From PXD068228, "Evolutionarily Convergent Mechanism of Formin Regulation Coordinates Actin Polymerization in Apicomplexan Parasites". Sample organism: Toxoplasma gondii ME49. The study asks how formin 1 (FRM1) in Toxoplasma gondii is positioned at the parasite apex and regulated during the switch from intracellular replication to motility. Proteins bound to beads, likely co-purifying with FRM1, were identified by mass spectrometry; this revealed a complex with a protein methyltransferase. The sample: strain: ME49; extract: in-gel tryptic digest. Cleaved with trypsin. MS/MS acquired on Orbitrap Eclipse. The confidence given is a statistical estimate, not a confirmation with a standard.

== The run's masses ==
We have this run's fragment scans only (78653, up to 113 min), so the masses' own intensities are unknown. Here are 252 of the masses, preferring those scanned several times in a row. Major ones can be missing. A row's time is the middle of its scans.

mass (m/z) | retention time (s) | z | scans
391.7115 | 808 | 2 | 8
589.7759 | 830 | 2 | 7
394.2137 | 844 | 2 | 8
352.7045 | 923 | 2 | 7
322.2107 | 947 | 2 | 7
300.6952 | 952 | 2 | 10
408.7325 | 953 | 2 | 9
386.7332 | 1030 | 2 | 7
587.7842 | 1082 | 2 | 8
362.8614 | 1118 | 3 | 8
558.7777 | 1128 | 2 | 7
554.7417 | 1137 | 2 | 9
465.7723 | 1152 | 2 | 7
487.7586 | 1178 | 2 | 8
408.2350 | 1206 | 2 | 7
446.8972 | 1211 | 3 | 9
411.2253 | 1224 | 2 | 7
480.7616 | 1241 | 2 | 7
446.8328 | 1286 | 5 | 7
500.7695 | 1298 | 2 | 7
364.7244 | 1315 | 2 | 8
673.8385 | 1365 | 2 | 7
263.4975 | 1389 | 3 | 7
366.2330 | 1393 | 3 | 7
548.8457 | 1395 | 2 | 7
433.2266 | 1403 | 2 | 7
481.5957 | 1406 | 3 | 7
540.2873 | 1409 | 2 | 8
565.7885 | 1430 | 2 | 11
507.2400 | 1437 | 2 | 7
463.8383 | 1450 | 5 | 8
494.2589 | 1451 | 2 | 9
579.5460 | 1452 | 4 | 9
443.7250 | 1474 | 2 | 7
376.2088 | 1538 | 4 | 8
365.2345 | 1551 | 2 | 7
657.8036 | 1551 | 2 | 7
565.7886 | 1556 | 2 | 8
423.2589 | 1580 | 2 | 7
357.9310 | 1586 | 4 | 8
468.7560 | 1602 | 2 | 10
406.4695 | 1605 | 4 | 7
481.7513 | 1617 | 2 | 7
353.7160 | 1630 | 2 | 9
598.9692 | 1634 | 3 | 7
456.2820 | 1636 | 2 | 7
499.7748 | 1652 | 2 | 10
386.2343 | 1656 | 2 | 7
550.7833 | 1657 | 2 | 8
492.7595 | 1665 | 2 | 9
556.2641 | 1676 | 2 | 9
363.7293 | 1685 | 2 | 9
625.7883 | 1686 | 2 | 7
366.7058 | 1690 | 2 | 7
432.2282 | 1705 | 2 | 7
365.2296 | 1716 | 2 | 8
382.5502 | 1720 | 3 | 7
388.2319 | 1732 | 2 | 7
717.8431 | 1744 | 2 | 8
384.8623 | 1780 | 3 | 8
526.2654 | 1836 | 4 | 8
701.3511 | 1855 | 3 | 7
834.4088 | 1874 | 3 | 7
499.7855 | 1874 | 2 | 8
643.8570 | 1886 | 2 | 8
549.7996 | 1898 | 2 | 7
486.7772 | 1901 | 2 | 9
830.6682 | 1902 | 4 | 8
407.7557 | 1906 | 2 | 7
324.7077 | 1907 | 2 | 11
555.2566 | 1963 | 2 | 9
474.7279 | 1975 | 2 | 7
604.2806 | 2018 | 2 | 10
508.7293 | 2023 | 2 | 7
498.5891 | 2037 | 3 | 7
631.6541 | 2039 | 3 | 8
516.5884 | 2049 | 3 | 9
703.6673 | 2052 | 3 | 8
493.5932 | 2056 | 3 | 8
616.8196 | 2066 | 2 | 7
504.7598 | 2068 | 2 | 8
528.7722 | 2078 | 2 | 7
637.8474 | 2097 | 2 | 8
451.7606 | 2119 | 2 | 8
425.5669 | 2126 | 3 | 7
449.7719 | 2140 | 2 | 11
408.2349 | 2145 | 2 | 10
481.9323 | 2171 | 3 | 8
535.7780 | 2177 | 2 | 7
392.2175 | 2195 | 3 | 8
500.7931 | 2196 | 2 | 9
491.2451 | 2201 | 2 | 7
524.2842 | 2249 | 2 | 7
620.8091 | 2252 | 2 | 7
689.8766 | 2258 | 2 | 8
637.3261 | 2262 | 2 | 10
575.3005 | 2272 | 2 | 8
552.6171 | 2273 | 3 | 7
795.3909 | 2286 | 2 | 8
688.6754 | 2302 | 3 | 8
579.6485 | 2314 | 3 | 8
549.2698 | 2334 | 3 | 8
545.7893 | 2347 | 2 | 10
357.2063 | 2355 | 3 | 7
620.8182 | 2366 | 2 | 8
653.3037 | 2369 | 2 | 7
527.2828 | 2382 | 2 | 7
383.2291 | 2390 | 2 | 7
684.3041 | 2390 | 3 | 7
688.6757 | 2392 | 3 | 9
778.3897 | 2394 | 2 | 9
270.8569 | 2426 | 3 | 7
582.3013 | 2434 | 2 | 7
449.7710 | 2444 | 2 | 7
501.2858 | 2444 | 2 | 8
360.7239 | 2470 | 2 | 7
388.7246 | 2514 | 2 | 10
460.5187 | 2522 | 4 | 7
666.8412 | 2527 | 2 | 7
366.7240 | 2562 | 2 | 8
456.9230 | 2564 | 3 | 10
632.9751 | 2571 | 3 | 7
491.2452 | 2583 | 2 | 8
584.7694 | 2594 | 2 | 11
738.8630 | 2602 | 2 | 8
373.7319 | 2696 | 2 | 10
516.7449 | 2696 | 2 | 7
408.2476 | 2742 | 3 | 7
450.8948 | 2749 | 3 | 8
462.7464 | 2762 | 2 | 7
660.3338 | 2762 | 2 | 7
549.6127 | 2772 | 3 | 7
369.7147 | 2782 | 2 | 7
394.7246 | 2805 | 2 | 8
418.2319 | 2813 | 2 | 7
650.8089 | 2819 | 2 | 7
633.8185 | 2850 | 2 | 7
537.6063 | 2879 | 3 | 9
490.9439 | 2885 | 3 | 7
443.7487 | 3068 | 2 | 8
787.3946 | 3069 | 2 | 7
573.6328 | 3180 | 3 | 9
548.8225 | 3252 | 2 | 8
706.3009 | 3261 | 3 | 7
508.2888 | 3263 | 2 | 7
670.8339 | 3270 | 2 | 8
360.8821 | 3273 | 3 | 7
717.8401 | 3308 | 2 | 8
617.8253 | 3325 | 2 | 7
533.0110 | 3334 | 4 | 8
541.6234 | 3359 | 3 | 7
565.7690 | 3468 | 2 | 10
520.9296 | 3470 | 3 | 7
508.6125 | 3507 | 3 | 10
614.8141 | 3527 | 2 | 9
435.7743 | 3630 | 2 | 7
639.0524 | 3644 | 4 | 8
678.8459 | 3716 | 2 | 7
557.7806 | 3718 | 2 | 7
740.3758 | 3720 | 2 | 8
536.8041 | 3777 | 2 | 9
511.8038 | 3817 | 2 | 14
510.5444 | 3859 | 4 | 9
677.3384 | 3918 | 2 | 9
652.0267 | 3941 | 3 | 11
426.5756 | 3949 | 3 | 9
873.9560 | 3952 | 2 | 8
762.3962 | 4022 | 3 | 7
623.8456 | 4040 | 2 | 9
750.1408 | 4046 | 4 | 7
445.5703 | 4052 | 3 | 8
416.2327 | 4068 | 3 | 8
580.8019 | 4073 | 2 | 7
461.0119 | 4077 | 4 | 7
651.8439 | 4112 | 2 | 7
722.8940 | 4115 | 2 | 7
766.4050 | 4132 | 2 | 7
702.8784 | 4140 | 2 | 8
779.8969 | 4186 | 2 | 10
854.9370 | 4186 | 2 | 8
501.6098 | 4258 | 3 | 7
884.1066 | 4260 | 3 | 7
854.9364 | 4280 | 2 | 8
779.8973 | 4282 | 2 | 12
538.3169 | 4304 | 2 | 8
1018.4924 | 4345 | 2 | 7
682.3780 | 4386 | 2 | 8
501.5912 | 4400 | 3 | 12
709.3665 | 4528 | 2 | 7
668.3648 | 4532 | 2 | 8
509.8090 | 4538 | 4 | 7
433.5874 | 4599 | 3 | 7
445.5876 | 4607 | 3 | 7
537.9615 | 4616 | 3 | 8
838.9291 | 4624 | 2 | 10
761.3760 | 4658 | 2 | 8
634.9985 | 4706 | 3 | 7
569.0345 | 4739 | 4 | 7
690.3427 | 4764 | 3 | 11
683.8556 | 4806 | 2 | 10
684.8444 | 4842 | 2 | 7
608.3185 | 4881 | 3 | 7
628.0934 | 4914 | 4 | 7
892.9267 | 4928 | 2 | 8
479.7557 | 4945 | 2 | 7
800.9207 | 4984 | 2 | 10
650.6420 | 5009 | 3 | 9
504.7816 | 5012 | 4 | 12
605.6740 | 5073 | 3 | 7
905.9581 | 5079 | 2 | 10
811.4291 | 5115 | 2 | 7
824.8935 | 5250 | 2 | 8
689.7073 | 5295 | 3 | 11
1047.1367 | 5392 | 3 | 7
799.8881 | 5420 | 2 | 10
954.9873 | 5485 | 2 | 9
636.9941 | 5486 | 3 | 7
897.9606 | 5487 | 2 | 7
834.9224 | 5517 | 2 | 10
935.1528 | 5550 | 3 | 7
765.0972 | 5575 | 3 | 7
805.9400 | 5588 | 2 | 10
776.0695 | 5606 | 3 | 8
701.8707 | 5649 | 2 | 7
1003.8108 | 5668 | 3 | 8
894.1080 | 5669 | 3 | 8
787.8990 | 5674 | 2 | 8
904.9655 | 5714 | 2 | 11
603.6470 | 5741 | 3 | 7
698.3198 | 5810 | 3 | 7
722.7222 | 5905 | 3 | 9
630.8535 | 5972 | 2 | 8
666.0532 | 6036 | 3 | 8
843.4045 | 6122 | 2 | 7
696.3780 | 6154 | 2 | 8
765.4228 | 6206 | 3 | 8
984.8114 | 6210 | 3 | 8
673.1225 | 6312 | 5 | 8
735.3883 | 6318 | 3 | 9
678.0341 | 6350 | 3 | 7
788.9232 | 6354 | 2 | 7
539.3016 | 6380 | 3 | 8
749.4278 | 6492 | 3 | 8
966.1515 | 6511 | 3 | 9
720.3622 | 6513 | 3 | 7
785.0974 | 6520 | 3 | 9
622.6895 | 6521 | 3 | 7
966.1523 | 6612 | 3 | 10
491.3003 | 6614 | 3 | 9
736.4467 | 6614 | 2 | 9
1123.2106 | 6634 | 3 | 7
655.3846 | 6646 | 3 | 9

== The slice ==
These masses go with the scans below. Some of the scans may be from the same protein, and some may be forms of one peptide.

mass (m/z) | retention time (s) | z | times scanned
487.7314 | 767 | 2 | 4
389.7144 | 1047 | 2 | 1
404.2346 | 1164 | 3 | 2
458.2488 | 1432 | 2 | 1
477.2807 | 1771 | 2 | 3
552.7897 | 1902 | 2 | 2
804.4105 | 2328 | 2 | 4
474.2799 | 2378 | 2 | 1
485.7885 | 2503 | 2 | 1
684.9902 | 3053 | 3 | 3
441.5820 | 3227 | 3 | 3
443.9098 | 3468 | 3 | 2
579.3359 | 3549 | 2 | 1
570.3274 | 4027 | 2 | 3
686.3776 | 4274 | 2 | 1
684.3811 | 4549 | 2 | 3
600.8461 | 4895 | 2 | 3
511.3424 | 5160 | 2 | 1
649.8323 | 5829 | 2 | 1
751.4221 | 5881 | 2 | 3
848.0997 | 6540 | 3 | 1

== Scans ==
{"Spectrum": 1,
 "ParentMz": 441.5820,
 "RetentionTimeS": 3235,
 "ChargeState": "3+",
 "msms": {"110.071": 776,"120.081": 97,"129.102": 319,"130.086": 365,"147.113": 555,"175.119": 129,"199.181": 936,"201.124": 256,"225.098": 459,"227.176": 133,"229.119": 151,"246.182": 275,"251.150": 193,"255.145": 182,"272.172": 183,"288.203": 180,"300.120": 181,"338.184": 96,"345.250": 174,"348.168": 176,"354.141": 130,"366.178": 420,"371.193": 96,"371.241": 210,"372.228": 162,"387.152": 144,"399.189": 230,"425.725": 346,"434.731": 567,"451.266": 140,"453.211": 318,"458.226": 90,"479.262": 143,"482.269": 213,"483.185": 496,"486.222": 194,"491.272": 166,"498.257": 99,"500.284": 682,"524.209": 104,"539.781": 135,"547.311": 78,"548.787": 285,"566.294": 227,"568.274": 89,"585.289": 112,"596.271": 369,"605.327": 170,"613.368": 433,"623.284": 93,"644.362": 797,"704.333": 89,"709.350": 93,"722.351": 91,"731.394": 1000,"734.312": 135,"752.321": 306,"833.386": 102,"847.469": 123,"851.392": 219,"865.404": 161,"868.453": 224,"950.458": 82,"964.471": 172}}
Best match: LIDLHSPSDVVK
Estimated probability: 99%
Protein: Ribosomal protein RPS20 (RPS20, A0A125YYM8)
Fragment ions:
147.113,y1
246.182,y2
345.250,y3
547.311,y5
644.362,y6
731.394,y7
868.453,y8
434.731,y8(2+)
491.272,y9(2+)
548.787,y10(2+)
605.327,y11(2+)
227.176,b2
129.102,y1-18
130.086,y1-17
425.725,y8-18(2+)
482.269,y9-18(2+)
539.781,y10-18(2+)
199.181,a2
201.124,internal-ID-28
229.119,internal-ID
251.150,internal-LH
300.120,internal-PSD
338.184,internal-LHS
366.178,internal-DLH
387.152,internal-SPSD
399.189,internal-PSDV
453.211,internal-DLHS
479.262,internal-IDLH
498.257,internal-PSDVV
110.071,immonium H
Looks chimeric with: SHEEIIIEVPR [z=3] - y1 175.119, b2 225.098, y2 272.172, b3 354.141, y3 371.241, b4 483.185, y4 500.284, b5 596.271, y5 613.368, b6 709.350

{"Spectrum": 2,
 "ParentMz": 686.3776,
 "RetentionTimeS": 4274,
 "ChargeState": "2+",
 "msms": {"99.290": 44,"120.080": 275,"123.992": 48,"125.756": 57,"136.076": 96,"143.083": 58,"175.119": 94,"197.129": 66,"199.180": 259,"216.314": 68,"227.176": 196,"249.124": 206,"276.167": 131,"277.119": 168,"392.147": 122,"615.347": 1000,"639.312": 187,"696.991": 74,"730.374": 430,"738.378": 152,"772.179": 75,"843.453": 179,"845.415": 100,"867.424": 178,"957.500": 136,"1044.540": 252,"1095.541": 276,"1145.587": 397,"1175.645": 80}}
Best match: LLTSNIDPLETR
Estimated probability: 99%
Protein: Uncharacterized protein (TGRH88_051430, A0A7J6JZ41)
Fragment ions:
175.119,y1
276.167,y2
615.347,y5
730.374,y6
843.453,y7
957.500,y8
1044.540,y9
1145.587,y10
227.176,b2
199.180,a2

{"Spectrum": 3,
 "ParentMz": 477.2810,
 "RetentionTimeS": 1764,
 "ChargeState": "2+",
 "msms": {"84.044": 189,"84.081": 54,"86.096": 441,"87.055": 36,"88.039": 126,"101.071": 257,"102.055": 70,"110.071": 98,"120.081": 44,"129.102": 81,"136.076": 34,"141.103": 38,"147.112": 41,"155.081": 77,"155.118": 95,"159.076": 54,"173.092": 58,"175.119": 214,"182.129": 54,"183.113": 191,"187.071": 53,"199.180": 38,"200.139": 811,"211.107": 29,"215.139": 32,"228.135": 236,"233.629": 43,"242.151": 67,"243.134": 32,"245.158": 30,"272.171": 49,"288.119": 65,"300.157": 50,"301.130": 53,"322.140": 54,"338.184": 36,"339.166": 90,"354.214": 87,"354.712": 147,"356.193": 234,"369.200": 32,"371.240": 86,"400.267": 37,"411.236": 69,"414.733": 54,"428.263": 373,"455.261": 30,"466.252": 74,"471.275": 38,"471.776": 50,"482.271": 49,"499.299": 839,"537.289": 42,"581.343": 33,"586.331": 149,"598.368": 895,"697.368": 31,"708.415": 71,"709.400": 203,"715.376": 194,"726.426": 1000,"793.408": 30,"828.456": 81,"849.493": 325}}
Best match: NLQVAGPVR
Estimated probability: 99%
Protein: Ribosomal protein RPS20 (RPS20, A0A125YYM8)
Fragment ions:
175.119,y1
371.240,y3
428.263,y4
499.299,y5
598.368,y6
726.426,y7
228.135,b2
356.193,b3
455.261,b4
354.214,y3-17
411.236,y4-17
482.271,y5-17
581.343,y6-17
709.400,y7-17
211.107,b2-17
338.184,b3-18
339.166,b3-17
87.055,a1
200.139,a2
155.081,internal-GP
242.151,internal-LQ
84.044,immonium Q-17
86.096,immonium L/I
101.071,immonium Q
Looks chimeric with: EATGELLEGEKPR [z=3] - y2 272.171, y3 400.267, y5 586.331, y6 715.376, y7 828.456

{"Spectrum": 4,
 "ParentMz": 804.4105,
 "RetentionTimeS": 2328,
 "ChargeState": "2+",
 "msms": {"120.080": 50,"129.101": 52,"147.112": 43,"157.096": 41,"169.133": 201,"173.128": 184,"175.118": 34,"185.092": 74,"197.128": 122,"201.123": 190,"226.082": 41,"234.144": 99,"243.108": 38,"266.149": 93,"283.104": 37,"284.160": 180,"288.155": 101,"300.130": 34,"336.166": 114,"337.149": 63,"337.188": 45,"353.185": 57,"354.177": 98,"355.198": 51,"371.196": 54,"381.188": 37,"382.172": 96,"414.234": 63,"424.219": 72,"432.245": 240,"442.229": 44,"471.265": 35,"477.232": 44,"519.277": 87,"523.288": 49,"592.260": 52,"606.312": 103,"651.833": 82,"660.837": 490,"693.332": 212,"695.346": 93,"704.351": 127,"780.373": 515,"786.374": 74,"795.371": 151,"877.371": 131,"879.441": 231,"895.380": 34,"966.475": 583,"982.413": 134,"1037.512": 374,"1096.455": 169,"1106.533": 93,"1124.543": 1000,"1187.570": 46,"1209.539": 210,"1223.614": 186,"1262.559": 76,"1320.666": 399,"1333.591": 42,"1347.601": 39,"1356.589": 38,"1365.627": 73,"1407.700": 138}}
Best match: SLSPVSASVSSSSPTSK
Estimated probability: 99%
Protein: Transmembrane protein (TGME49_223600, S8EU05)
Fragment ions:
147.112,y1
234.144,y2
432.245,y4
519.277,y5
606.312,y6
693.332,y7
780.373,y8
879.441,y9
966.475,y10
1037.512,y11
1124.543,y12
1223.614,y13
1320.666,y14
660.837,y14(2+)
1407.700,y15
704.351,y15(2+)
201.123,b2
288.155,b3
129.101,y1-18
414.234,y4-18
382.172,y8-17(2+)
1106.533,y12-18
651.833,y14-18(2+)
695.346,y15-18(2+)
173.128,a2
157.096,internal-SP-28
169.133,internal-PV-28
185.092,internal-SP
197.128,internal-PV
266.149,internal-SPV-18
284.160,internal-SPV
355.198,internal-PVSA
442.229,internal-PVSAS

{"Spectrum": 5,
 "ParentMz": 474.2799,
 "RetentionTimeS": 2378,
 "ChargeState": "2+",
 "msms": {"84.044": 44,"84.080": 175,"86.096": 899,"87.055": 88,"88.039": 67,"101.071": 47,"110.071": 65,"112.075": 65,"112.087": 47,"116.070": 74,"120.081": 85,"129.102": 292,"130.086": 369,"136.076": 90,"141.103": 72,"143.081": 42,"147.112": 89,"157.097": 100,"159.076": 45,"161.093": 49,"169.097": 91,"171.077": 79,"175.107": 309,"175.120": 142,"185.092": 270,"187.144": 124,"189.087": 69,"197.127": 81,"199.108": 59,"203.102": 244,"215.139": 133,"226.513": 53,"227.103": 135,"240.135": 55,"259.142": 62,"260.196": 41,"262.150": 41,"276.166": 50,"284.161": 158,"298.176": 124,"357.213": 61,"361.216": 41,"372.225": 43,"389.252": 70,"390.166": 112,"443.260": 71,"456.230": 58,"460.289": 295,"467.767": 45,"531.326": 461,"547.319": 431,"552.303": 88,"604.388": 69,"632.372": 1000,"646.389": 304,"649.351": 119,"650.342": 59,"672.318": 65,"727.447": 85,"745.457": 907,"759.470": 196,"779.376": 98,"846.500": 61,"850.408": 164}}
Best match: STLVSVVSR
Estimated probability: 99%
Protein: Uncharacterized protein (TGRH88_051430, A0A7J6JZ41)
Fragment ions:
175.120,y1
262.150,y2
361.216,y3
460.289,y4
547.319,y5
646.389,y6
759.470,y7
189.087,b2
443.260,y4-17
171.077,b2-18
284.161,b3-18
161.093,a2
86.096,immonium L/I
112.087,immonium R-17

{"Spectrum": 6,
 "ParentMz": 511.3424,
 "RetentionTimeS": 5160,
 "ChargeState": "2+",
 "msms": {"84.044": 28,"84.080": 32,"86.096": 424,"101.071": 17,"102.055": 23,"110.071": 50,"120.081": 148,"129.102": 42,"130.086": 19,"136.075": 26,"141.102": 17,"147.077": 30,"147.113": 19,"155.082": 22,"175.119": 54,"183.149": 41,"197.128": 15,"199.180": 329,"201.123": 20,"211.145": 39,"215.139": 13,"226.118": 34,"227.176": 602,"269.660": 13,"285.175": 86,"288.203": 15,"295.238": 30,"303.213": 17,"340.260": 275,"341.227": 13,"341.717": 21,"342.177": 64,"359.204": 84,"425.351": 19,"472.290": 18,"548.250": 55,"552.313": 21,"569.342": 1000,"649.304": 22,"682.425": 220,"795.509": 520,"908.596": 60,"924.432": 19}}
Best match: ILLLPLPSR
Estimated probability: 99%
Protein: Uncharacterized protein (TGRH88_051430, A0A7J6JZ41)
Fragment ions:
175.119,y1
359.204,y3
472.290,y4
569.342,y5
285.175,y5(2+)
682.425,y6
341.717,y6(2+)
795.509,y7
908.596,y8
227.176,b2
340.260,b3
342.177,y3-17
552.313,y5-17
199.180,a2
183.149,internal-LP-28
211.145,internal-LP
86.096,immonium L/I

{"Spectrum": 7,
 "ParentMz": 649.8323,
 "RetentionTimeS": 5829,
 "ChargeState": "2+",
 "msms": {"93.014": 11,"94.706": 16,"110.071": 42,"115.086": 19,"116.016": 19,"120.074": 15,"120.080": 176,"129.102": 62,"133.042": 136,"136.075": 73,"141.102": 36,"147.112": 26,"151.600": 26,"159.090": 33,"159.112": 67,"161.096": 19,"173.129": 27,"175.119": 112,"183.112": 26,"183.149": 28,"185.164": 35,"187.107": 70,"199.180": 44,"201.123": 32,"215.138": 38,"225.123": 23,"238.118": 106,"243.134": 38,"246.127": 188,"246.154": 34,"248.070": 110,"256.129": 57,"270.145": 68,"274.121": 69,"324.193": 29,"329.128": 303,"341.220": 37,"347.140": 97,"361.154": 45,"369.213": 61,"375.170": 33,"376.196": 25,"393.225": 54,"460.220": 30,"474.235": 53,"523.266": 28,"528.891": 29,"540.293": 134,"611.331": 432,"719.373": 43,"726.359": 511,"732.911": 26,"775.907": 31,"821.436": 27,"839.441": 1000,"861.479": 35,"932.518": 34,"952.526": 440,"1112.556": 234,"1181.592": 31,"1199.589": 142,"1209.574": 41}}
Best match: VSC[Carbamidomethyl]ILDAFFAR
Estimated probability: 99%
Protein: Uncharacterized protein (TGRH88_051430, A0A7J6JZ41)
Fragment ions:
175.119,y1
246.154,y2
393.225,y3
540.293,y4
611.331,y5
726.359,y6
839.441,y7
952.526,y8
1112.556,y9
1199.589,y10
187.107,b2
347.140,b3
460.220,b4
376.196,y3-17
523.266,y4-17
821.436,y7-18
329.128,b3-18
159.112,a2
246.127,internal-C[Carbamidomethyl]I-28
248.070,internal-SC[Carbamidomethyl]
274.121,internal-C[Carbamidomethyl]I
361.154,internal-SC[Carbamidomethyl]I
474.235,internal-SC[Carbamidomethyl]IL
120.080,immonium F
133.042,immonium C(cam)

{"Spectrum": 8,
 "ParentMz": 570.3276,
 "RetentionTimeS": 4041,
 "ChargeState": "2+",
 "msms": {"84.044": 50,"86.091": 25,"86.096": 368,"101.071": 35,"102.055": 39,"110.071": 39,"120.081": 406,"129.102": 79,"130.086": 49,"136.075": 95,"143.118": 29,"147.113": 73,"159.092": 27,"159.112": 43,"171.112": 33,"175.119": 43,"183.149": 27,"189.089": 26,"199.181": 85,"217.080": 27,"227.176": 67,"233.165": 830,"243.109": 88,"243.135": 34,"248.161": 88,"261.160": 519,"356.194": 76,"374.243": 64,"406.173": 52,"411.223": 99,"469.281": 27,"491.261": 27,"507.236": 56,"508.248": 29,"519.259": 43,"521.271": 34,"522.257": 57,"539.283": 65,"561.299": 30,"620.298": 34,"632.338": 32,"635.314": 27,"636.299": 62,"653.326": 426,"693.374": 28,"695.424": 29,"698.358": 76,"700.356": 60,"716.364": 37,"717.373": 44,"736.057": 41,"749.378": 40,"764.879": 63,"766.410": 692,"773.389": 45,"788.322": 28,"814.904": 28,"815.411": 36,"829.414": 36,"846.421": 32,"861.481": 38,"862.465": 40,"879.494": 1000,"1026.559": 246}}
Best match: LFIINQYTK
Estimated probability: 99%
Protein: EF hand domain-containing protein (TGME49_280480, A0A125YVX1)
Fragment ions:
147.113,y1
248.161,y2
411.223,y3
539.283,y4
653.326,y5
766.410,y6
879.494,y7
1026.559,y8
261.160,b2
374.243,b3
129.102,y1-18
130.086,y1-17
521.271,y4-18
522.257,y4-17
635.314,y5-18
636.299,y5-17
749.378,y6-17
861.481,y7-18
862.465,y7-17
233.165,a2
199.181,internal-II-28
227.176,internal-II
243.109,internal-NQ
356.194,internal-INQ
406.173,internal-NQY
519.259,internal-INQY
84.044,immonium Q-17
86.096,immonium L/I
101.071,immonium Q
120.081,immonium F
136.075,immonium Y

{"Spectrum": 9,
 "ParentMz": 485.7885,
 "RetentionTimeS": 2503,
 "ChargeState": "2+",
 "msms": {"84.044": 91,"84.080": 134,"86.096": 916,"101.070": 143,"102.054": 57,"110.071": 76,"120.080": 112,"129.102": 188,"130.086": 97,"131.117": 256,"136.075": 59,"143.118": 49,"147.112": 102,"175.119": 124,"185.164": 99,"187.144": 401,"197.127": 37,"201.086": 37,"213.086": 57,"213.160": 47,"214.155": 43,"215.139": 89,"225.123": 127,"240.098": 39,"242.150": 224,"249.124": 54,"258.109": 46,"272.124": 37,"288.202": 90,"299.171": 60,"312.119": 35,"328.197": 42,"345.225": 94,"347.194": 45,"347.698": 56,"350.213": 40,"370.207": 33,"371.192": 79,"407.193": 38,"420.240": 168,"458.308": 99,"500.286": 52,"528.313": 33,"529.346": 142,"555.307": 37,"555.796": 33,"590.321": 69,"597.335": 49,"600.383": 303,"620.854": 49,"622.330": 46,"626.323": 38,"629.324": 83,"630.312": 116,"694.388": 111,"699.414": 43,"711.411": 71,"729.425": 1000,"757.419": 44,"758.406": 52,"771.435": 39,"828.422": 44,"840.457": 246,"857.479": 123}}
Best match: LQEAALGIR
Estimated probability: 99%
Protein: Uncharacterized protein (TGRH88_051430, A0A7J6JZ41)
Fragment ions:
175.119,y1
288.202,y2
345.225,y3
458.308,y4
529.346,y5
600.383,y6
729.425,y7
857.479,y8
242.150,b2
371.192,b3
328.197,y3-17
711.411,y7-18
840.457,y8-17
420.240,y8-18(2+)
225.123,b2-17
214.155,a2
201.086,internal-EA
240.098,internal-QE-18
258.109,internal-QE
272.124,internal-EAA
84.044,immonium E-18
86.096,immonium L/I
101.070,immonium Q
102.054,immonium E

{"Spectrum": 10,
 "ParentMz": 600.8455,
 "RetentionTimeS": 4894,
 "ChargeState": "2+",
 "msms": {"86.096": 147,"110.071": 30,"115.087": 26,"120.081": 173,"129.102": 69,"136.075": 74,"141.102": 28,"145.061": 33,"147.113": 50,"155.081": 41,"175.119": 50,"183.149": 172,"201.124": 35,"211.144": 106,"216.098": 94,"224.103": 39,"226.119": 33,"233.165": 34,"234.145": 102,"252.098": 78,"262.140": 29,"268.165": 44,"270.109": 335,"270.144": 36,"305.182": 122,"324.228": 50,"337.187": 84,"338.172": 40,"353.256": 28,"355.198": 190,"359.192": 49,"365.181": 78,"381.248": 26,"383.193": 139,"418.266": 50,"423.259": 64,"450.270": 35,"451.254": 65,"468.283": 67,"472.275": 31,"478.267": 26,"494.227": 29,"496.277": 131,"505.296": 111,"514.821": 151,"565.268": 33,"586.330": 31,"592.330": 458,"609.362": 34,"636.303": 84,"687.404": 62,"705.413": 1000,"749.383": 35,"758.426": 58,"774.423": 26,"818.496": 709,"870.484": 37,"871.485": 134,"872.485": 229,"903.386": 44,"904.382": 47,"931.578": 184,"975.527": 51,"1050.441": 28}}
Best match: DGPLLLSSLASK
Estimated probability: 99%
Protein: Transmembrane protein (TGME49_223600, S8EU05)
Fragment ions:
147.113,y1
234.145,y2
305.182,y3
418.266,y4
505.296,y5
592.330,y6
705.413,y7
818.496,y8
931.578,y9
514.821,y10(2+)
270.109,b3
383.193,b4
496.277,b5
609.362,b6
129.102,y1-18
687.404,y7-18
252.098,b3-18
365.181,b4-18
478.267,b5-18
145.061,a2
355.198,a4
468.283,a5
155.081,internal-GP
183.149,internal-PL-28
201.124,internal-LS
211.144,internal-PL
268.165,internal-GPL
324.228,internal-PLL
359.192,internal-SSLA
381.248,internal-GPLL
86.096,immonium L/I

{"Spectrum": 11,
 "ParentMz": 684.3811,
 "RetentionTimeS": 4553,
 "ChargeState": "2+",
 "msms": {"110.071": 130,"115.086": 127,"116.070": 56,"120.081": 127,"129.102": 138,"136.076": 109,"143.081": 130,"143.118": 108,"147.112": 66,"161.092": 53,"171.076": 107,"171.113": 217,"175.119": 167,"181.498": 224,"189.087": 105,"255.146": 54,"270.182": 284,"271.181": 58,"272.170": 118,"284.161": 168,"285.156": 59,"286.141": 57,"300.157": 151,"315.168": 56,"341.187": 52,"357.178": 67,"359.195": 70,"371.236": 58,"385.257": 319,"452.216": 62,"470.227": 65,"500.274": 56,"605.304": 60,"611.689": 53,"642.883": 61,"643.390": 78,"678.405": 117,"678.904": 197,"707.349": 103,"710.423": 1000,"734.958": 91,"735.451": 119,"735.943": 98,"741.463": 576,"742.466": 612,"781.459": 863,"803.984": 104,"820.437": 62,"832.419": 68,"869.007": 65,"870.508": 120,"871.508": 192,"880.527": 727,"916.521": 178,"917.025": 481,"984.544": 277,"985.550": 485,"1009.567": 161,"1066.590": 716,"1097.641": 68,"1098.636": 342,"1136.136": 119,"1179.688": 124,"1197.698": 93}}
Best match: STLGEVAPLDIPR
Estimated probability: 99%
Protein: Transmembrane protein (TGME49_223600, S8EU05)
Fragment ions:
175.119,y1
272.170,y2
385.257,y3
500.274,y4
710.423,y6
781.459,y7
880.527,y8
1009.567,y9
1066.590,y10
1179.688,y11
189.087,b2
359.195,b4
255.146,y2-17
171.076,b2-18
284.161,b3-18
341.187,b4-18
470.227,b5-18
161.092,a2
143.118,internal-LG-28
171.113,internal-LG
286.141,internal-GEV
300.157,internal-LGE
357.178,internal-GEVA

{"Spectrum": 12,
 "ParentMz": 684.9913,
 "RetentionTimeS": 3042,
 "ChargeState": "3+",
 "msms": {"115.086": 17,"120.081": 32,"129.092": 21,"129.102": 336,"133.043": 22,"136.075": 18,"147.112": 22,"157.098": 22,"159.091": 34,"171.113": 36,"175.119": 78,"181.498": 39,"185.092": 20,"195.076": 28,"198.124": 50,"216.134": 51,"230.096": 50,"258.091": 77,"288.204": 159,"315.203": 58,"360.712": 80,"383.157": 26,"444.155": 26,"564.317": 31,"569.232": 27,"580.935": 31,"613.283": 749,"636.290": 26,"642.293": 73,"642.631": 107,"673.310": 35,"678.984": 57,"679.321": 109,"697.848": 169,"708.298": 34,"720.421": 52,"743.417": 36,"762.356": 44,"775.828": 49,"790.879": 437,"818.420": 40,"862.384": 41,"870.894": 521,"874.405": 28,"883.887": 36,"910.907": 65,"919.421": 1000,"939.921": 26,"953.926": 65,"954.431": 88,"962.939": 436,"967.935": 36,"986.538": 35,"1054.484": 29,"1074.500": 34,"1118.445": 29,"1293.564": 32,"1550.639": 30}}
Best match: KSPC[Carbamidomethyl]GEGTNTWDRFELR
Estimated probability: 99%
Protein: Ribosomal protein RPS20 (RPS20, A0A125YYM8)
Fragment ions:
175.119,y1
288.204,y2
564.317,y4
720.421,y5
360.712,y5(2+)
697.848,y11(2+)
790.879,y13(2+)
870.894,y14(2+)
580.935,y14(3+)
919.421,y15(2+)
613.283,y15(3+)
962.939,y16(2+)
642.293,y16(3+)
216.134,b2
157.098,b3(2+)
939.921,b16(2+)
818.420,y6-17
862.384,y14-17(2+)
910.907,y15-17(2+)
953.926,y16-18(2+)
954.431,y16-17(2+)
198.124,b2-18
678.984,p-18(3+)
679.321,p-17(3+)
185.092,internal-SP
230.096,internal-PC[Carbamidomethyl]-28
258.091,internal-PC[Carbamidomethyl]
444.155,internal-PC[Carbamidomethyl]GE
120.081,immonium F
133.043,immonium C(cam)
159.091,immonium W
642.631,y16(3+)+i

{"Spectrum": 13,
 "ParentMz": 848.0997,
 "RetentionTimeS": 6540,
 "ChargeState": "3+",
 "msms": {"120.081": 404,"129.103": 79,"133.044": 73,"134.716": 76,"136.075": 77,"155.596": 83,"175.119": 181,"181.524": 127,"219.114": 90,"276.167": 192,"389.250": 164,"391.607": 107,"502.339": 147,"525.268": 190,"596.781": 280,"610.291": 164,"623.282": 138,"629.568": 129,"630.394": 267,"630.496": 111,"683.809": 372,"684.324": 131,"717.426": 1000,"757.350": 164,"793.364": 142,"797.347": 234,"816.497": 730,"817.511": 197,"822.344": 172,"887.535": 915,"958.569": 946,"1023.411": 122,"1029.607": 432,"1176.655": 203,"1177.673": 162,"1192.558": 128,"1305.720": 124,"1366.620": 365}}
Best match: SSPESTHAPETLEFAAAVSQLLTR
Estimated probability: 99%
Protein: Uncharacterized protein (TGRH88_051430, A0A7J6JZ41)
Fragment ions:
175.119,y1
276.167,y2
389.250,y3
502.339,y4
630.394,y5
717.426,y6
816.497,y7
887.535,y8
958.569,y9
1029.607,y10
1176.655,y11
1305.720,y12
797.347,b8
1366.620,b13
683.809,b13(2+)
757.350,b14(2+)
610.291,b12-18(2+)
219.114,internal-FA
623.282,internal-PESTHA
120.081,immonium F

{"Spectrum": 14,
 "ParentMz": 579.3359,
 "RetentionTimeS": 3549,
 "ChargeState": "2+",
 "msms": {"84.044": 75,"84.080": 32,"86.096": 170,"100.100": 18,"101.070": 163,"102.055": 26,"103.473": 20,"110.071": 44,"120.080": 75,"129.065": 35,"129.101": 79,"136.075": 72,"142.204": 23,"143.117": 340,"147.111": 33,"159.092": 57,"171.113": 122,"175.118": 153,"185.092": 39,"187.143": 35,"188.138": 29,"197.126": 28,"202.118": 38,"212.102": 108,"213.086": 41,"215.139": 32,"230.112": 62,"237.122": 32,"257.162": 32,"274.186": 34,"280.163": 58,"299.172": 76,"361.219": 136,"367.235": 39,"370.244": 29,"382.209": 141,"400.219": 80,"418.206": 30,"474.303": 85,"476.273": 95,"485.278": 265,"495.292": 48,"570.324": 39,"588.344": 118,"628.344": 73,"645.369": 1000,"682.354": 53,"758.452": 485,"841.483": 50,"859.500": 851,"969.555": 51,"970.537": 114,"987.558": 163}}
Best match: GLQTLGNLSVR
Estimated probability: 99%
Protein: Transmembrane protein (TGME49_223600, S8EU05)
Fragment ions:
175.118,y1
274.186,y2
361.219,y3
474.303,y4
588.344,y5
645.369,y6
758.452,y7
859.500,y8
987.558,y9
171.113,b2
299.172,b3
400.219,b4
570.324,b6
257.162,y2-17
628.344,y6-17
841.483,y8-18
969.555,y9-18
970.537,y9-17
485.278,y9-18(2+)
382.209,b4-18
495.292,b5-18
143.117,a2
187.143,internal-TL-28
202.118,internal-QT-28
212.102,internal-QT-18
215.139,internal-TL
230.112,internal-QT
84.044,immonium Q-17
86.096,immonium L/I
101.070,immonium Q

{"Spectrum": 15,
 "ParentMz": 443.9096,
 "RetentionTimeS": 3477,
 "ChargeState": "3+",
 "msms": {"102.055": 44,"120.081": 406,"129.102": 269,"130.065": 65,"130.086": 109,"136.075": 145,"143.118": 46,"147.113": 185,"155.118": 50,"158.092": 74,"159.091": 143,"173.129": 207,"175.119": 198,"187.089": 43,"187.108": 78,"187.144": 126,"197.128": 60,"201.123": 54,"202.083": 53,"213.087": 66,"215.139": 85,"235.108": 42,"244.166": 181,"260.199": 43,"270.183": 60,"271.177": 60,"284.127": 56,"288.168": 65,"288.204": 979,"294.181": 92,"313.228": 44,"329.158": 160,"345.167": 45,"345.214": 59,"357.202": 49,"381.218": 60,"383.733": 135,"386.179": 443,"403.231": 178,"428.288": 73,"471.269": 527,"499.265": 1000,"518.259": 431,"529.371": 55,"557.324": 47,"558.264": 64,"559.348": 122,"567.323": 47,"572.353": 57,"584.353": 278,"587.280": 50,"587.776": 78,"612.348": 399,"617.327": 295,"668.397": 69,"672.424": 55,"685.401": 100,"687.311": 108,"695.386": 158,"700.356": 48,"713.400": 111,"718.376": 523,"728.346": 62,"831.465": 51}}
Best match: RGDGLLTVDDLR
Estimated probability: 99%
Protein: EF hand domain-containing protein (TGME49_280480, A0A125YVX1)
Fragment ions:
175.119,y1
288.204,y2
403.231,y3
518.259,y4
617.327,y5
718.376,y6
831.465,y7
329.158,b3
386.179,b4
499.265,b5
612.348,b6
713.400,b7
357.202,b7(2+)
158.092,y1-17
271.177,y2-17
695.386,b7-18
471.269,a5
584.353,a6
685.401,a7
173.129,internal-TV-28
187.144,internal-LT-28
197.128,internal-LT-18
201.123,internal-TV
215.139,internal-LT

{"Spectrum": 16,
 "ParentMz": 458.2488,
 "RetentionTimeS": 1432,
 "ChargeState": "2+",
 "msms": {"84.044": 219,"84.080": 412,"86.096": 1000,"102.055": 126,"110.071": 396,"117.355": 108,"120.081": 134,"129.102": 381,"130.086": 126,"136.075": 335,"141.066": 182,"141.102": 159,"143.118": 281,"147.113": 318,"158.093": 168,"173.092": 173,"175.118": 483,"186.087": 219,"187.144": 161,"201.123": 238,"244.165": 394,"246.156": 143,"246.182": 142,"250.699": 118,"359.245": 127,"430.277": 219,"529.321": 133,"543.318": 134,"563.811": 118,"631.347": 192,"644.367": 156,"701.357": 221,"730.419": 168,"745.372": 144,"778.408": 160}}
Best match: EAADVALAR
Estimated probability: 80%
Protein: Uncharacterized protein (TGRH88_051430, A0A7J6JZ41), if the peptide is right
Fragment ions:
175.118,y1
246.156,y2
359.245,y3
430.277,y4
644.367,y6
158.093,y1-17
102.055,a1
173.092,a2
84.044,immonium E-18
86.096,immonium L/I

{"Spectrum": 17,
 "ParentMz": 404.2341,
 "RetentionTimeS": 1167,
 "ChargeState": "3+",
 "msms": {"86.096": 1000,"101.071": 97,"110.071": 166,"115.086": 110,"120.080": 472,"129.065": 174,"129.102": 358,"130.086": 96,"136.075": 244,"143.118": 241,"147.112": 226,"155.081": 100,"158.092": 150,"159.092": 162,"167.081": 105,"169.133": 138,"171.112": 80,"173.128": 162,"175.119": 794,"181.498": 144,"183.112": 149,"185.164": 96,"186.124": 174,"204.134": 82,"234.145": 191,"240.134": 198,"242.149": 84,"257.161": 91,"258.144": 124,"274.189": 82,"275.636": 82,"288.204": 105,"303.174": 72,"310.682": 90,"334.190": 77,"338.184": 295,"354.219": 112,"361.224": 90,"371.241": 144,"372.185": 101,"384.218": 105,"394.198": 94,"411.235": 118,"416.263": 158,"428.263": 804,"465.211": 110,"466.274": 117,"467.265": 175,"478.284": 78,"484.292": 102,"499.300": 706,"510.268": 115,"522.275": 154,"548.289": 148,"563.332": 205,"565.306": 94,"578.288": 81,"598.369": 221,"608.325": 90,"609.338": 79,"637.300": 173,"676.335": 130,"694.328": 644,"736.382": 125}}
Against scan 3, this peptide measures about 257.13 Da heavier. Recurring here: scan 3's y1, y3, y4, y5 and y6.
Best match: EKNLQVAGPVR
Estimated probability: 99%
Protein: Ribosomal protein RPS20 (RPS20, A0A125YYM8)
Fragment ions:
175.119,y1
274.189,y2
371.241,y3
186.124,y3(2+)
428.263,y4
499.300,y5
598.369,y6
361.224,y10(3+)
258.144,b2
372.185,b3
158.092,y1-17
257.161,y2-17
354.219,y3-17
411.235,y4-17
240.134,b2-18
467.265,b4-18
129.065,internal-AG
143.118,internal-VA-28
155.081,internal-GP
171.112,internal-VA
242.149,internal-LQ
484.292,internal-KNLQ
86.096,immonium L/I
101.071,immonium Q

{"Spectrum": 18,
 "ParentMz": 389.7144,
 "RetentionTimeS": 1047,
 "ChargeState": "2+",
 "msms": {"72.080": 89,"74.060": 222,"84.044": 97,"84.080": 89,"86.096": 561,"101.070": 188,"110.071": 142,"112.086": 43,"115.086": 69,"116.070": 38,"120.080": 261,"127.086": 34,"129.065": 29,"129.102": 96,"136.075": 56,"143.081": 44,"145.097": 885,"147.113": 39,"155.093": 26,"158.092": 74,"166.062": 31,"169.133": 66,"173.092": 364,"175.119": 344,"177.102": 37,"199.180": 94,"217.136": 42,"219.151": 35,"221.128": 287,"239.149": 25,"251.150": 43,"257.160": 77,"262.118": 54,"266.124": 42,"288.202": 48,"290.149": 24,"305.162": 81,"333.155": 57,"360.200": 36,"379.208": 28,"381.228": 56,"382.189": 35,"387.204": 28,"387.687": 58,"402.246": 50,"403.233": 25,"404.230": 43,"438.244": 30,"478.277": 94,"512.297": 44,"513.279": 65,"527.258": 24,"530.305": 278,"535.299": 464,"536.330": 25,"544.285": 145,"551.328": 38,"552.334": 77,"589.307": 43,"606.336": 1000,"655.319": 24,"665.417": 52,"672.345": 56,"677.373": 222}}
Best match: TAAGGFVR
Estimated probability: 99%
Protein: Transmembrane protein (TGME49_223600, S8EU05)
Fragment ions:
175.119,y1
478.277,y4
535.299,y5
606.336,y6
677.373,y7
173.092,b2
158.092,y1-17
257.160,y2-17
404.230,y3-17
589.307,y6-17
74.060,a1
145.097,a2
101.070,internal-AG-28
115.086,internal-AA-28
129.065,internal-AG
143.081,internal-AA
262.118,internal-GGF
333.155,internal-AGGF
72.080,immonium V
112.086,immonium R-17
120.080,immonium F

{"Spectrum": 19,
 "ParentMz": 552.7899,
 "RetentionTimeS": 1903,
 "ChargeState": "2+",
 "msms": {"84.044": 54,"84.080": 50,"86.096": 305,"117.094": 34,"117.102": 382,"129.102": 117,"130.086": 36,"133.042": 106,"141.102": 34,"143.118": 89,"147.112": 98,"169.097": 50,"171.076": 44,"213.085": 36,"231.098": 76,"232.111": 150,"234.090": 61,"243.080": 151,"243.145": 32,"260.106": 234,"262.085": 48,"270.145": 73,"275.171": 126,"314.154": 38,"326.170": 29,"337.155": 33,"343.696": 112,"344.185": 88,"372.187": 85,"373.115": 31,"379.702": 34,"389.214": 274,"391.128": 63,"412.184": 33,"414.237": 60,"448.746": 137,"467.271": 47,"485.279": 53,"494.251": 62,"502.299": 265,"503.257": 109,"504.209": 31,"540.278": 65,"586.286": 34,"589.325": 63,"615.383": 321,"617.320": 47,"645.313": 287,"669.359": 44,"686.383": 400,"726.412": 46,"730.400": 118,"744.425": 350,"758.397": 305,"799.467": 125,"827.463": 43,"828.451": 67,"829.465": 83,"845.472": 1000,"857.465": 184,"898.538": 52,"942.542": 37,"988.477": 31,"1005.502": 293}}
Best match: VC[Carbamidomethyl]TELINGAK
Estimated probability: 99%
Protein: Ribosomal protein RPS20 (RPS20, A0A125YYM8)
Fragment ions:
147.112,y1
275.171,y3
389.214,y4
502.299,y5
615.383,y6
744.425,y7
845.472,y8
1005.502,y9
503.257,y9(2+)
260.106,b2
129.102,y1-18
130.086,y1-17
372.187,y4-17
726.412,y7-18
827.463,y8-18
828.451,y8-17
414.237,y8-18(2+)
988.477,y9-17
494.251,y9-18(2+)
232.111,a2
213.085,internal-TE-18
231.098,internal-TE
234.090,internal-C[Carbamidomethyl]T-28
262.085,internal-C[Carbamidomethyl]T
373.115,internal-C[Carbamidomethyl]TE-18
391.128,internal-C[Carbamidomethyl]TE
504.209,internal-C[Carbamidomethyl]TEL
84.044,immonium E-18
84.080,immonium K-17
86.096,immonium L/I
133.042,immonium C(cam)

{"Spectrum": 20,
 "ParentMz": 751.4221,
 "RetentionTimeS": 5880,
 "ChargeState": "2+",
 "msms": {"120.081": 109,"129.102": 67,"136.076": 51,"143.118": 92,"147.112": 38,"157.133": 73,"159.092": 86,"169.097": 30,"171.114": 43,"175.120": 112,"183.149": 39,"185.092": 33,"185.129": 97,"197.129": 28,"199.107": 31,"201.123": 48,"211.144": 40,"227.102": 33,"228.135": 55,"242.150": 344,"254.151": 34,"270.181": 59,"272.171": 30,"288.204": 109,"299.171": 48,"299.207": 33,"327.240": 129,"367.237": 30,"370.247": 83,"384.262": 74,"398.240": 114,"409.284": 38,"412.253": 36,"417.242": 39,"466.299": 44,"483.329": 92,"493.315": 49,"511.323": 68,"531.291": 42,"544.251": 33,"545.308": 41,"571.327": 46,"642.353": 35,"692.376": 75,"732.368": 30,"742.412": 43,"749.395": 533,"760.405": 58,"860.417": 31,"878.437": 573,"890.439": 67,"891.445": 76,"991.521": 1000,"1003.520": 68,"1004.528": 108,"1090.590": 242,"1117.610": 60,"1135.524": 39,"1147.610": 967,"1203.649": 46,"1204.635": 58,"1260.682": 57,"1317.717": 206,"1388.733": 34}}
Best match: LAGLGVLEGFQELR
Estimated probability: 99%
Protein: Transmembrane protein (TGME49_223600, S8EU05)
Fragment ions:
175.120,y1
288.204,y2
417.242,y3
545.308,y4
692.376,y5
749.395,y6
878.437,y7
991.521,y8
1090.590,y9
1147.610,y10
1260.682,y11
1317.717,y12
1388.733,y13
185.129,b2
242.150,b3
412.253,b5
511.323,b6
732.368,y6-17
860.417,y7-18
493.315,b6-18
157.133,a2
384.262,a5
483.329,a6
742.412,p-18(2+)
143.118,internal-GL-28
171.114,internal-GL
228.135,internal-GLG
270.181,internal-LGV
299.171,internal-AGLG
120.081,immonium F

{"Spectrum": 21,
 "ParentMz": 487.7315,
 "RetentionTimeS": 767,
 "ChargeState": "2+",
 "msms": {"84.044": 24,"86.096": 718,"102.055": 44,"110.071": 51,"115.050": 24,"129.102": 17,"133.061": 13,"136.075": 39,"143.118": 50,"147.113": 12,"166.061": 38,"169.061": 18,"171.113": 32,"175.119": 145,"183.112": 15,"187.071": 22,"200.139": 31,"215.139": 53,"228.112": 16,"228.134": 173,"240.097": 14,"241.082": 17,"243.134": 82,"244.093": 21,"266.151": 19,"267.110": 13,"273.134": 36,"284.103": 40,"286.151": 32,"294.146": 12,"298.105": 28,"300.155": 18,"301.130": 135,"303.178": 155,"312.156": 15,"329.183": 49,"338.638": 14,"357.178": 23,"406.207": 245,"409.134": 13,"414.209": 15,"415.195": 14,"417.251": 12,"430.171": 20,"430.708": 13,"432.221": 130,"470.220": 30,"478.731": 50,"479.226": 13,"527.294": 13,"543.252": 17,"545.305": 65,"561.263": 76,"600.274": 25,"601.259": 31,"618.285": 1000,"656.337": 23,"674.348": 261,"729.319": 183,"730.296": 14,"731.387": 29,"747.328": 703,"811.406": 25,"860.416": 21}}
Best match: GGLEGEEQR
Estimated probability: 99%
Protein: Ribosomal protein RPS20 (RPS20, A0A125YYM8)
Fragment ions:
175.119,y1
303.178,y2
432.221,y3
561.263,y4
618.285,y5
747.328,y6
860.416,y7
430.708,y7(2+)
115.050,b2
228.134,b3
357.178,b4
286.151,y2-17
414.209,y3-18
415.195,y3-17
543.252,y4-18
600.274,y5-18
601.259,y5-17
301.130,y5-17(2+)
729.319,y6-18
730.296,y6-17
200.139,a3
329.183,a4
478.731,p-18(2+)
143.118,internal-GL-28
169.061,internal-EG-18
171.113,internal-GL
187.071,internal-EG
215.139,internal-LE-28
243.134,internal-LE
300.155,internal-GLE
84.044,immonium E-18
86.096,immonium L/I
102.055,immonium E
Looks chimeric with: YHEQLER [z=2] - b3 430.171, y4 545.305, y5 674.348, y6 811.406

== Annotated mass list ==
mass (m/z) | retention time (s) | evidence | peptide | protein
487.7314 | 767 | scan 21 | GGLEGEEQR | RPS20
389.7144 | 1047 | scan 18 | TAAGGFVR | Transmembrane protein (S8EU05)
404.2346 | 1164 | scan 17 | EKNLQVAGPVR | RPS20
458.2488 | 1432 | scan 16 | EAADVALAR (uncertain) | Uncharacterized protein (A0A7J6JZ41), if the peptide is right
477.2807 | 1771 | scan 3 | NLQVAGPVR | RPS20
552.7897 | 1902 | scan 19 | VC[Carbamidomethyl]TELINGAK | RPS20
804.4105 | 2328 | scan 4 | SLSPVSASVSSSSPTSK | Transmembrane protein (S8EU05)
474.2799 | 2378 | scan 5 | STLVSVVSR | Uncharacterized protein (A0A7J6JZ41)
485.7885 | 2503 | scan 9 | LQEAALGIR | Uncharacterized protein (A0A7J6JZ41)
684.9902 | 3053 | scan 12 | KSPC[Carbamidomethyl]GEGTNTWDRFELR | RPS20
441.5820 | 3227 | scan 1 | LIDLHSPSDVVK | RPS20
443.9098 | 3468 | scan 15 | RGDGLLTVDDLR | EF hand domain-containing protein (A0A125YVX1)
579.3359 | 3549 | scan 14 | GLQTLGNLSVR | Transmembrane protein (S8EU05)
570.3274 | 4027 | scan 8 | LFIINQYTK | EF hand domain-containing protein (A0A125YVX1)
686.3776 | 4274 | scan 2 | LLTSNIDPLETR | Uncharacterized protein (A0A7J6JZ41)
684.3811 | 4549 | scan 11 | STLGEVAPLDIPR | Transmembrane protein (S8EU05)
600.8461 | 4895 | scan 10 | DGPLLLSSLASK | Transmembrane protein (S8EU05)
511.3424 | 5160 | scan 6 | ILLLPLPSR | Uncharacterized protein (A0A7J6JZ41)
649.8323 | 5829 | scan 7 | VSC[Carbamidomethyl]ILDAFFAR | Uncharacterized protein (A0A7J6JZ41)
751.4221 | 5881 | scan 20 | LAGLGVLEGFQELR | Transmembrane protein (S8EU05)
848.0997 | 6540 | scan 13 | SSPESTHAPETLEFAAAVSQLLTR | Uncharacterized protein (A0A7J6JZ41)

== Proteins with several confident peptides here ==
- Scans 1, 3, 12, 17, 19 and 21: 6 peptides of Ribosomal protein RPS20 (RPS20, A0A125YYM8). These scans cover residues 122-130, 149-169, 181-197 and 202-213 of its 233 residues.
- Scans 2, 5, 6, 7, 9 and 13: 6 peptides of Uncharacterized protein (TGRH88_051430, A0A7J6JZ41). These scans cover residues 651-683, 1022-1033, 1270-1280, 1371-1379 and 2038-2046 of its 2274 residues. Scan 16 may belong here too.
- Scans 4, 10, 11, 14, 18 and 20: 6 peptides of Transmembrane protein (TGME49_223600, S8EU05). These scans cover residues 191-204, 564-588, 590-606, 634-641 and 667-677 of its 744 residues.
- Scans 8 and 15: 2 peptides of EF hand domain-containing protein (TGME49_280480, A0A125YVX1). These scans cover residues 67-75 and 246-257 of its 305 residues.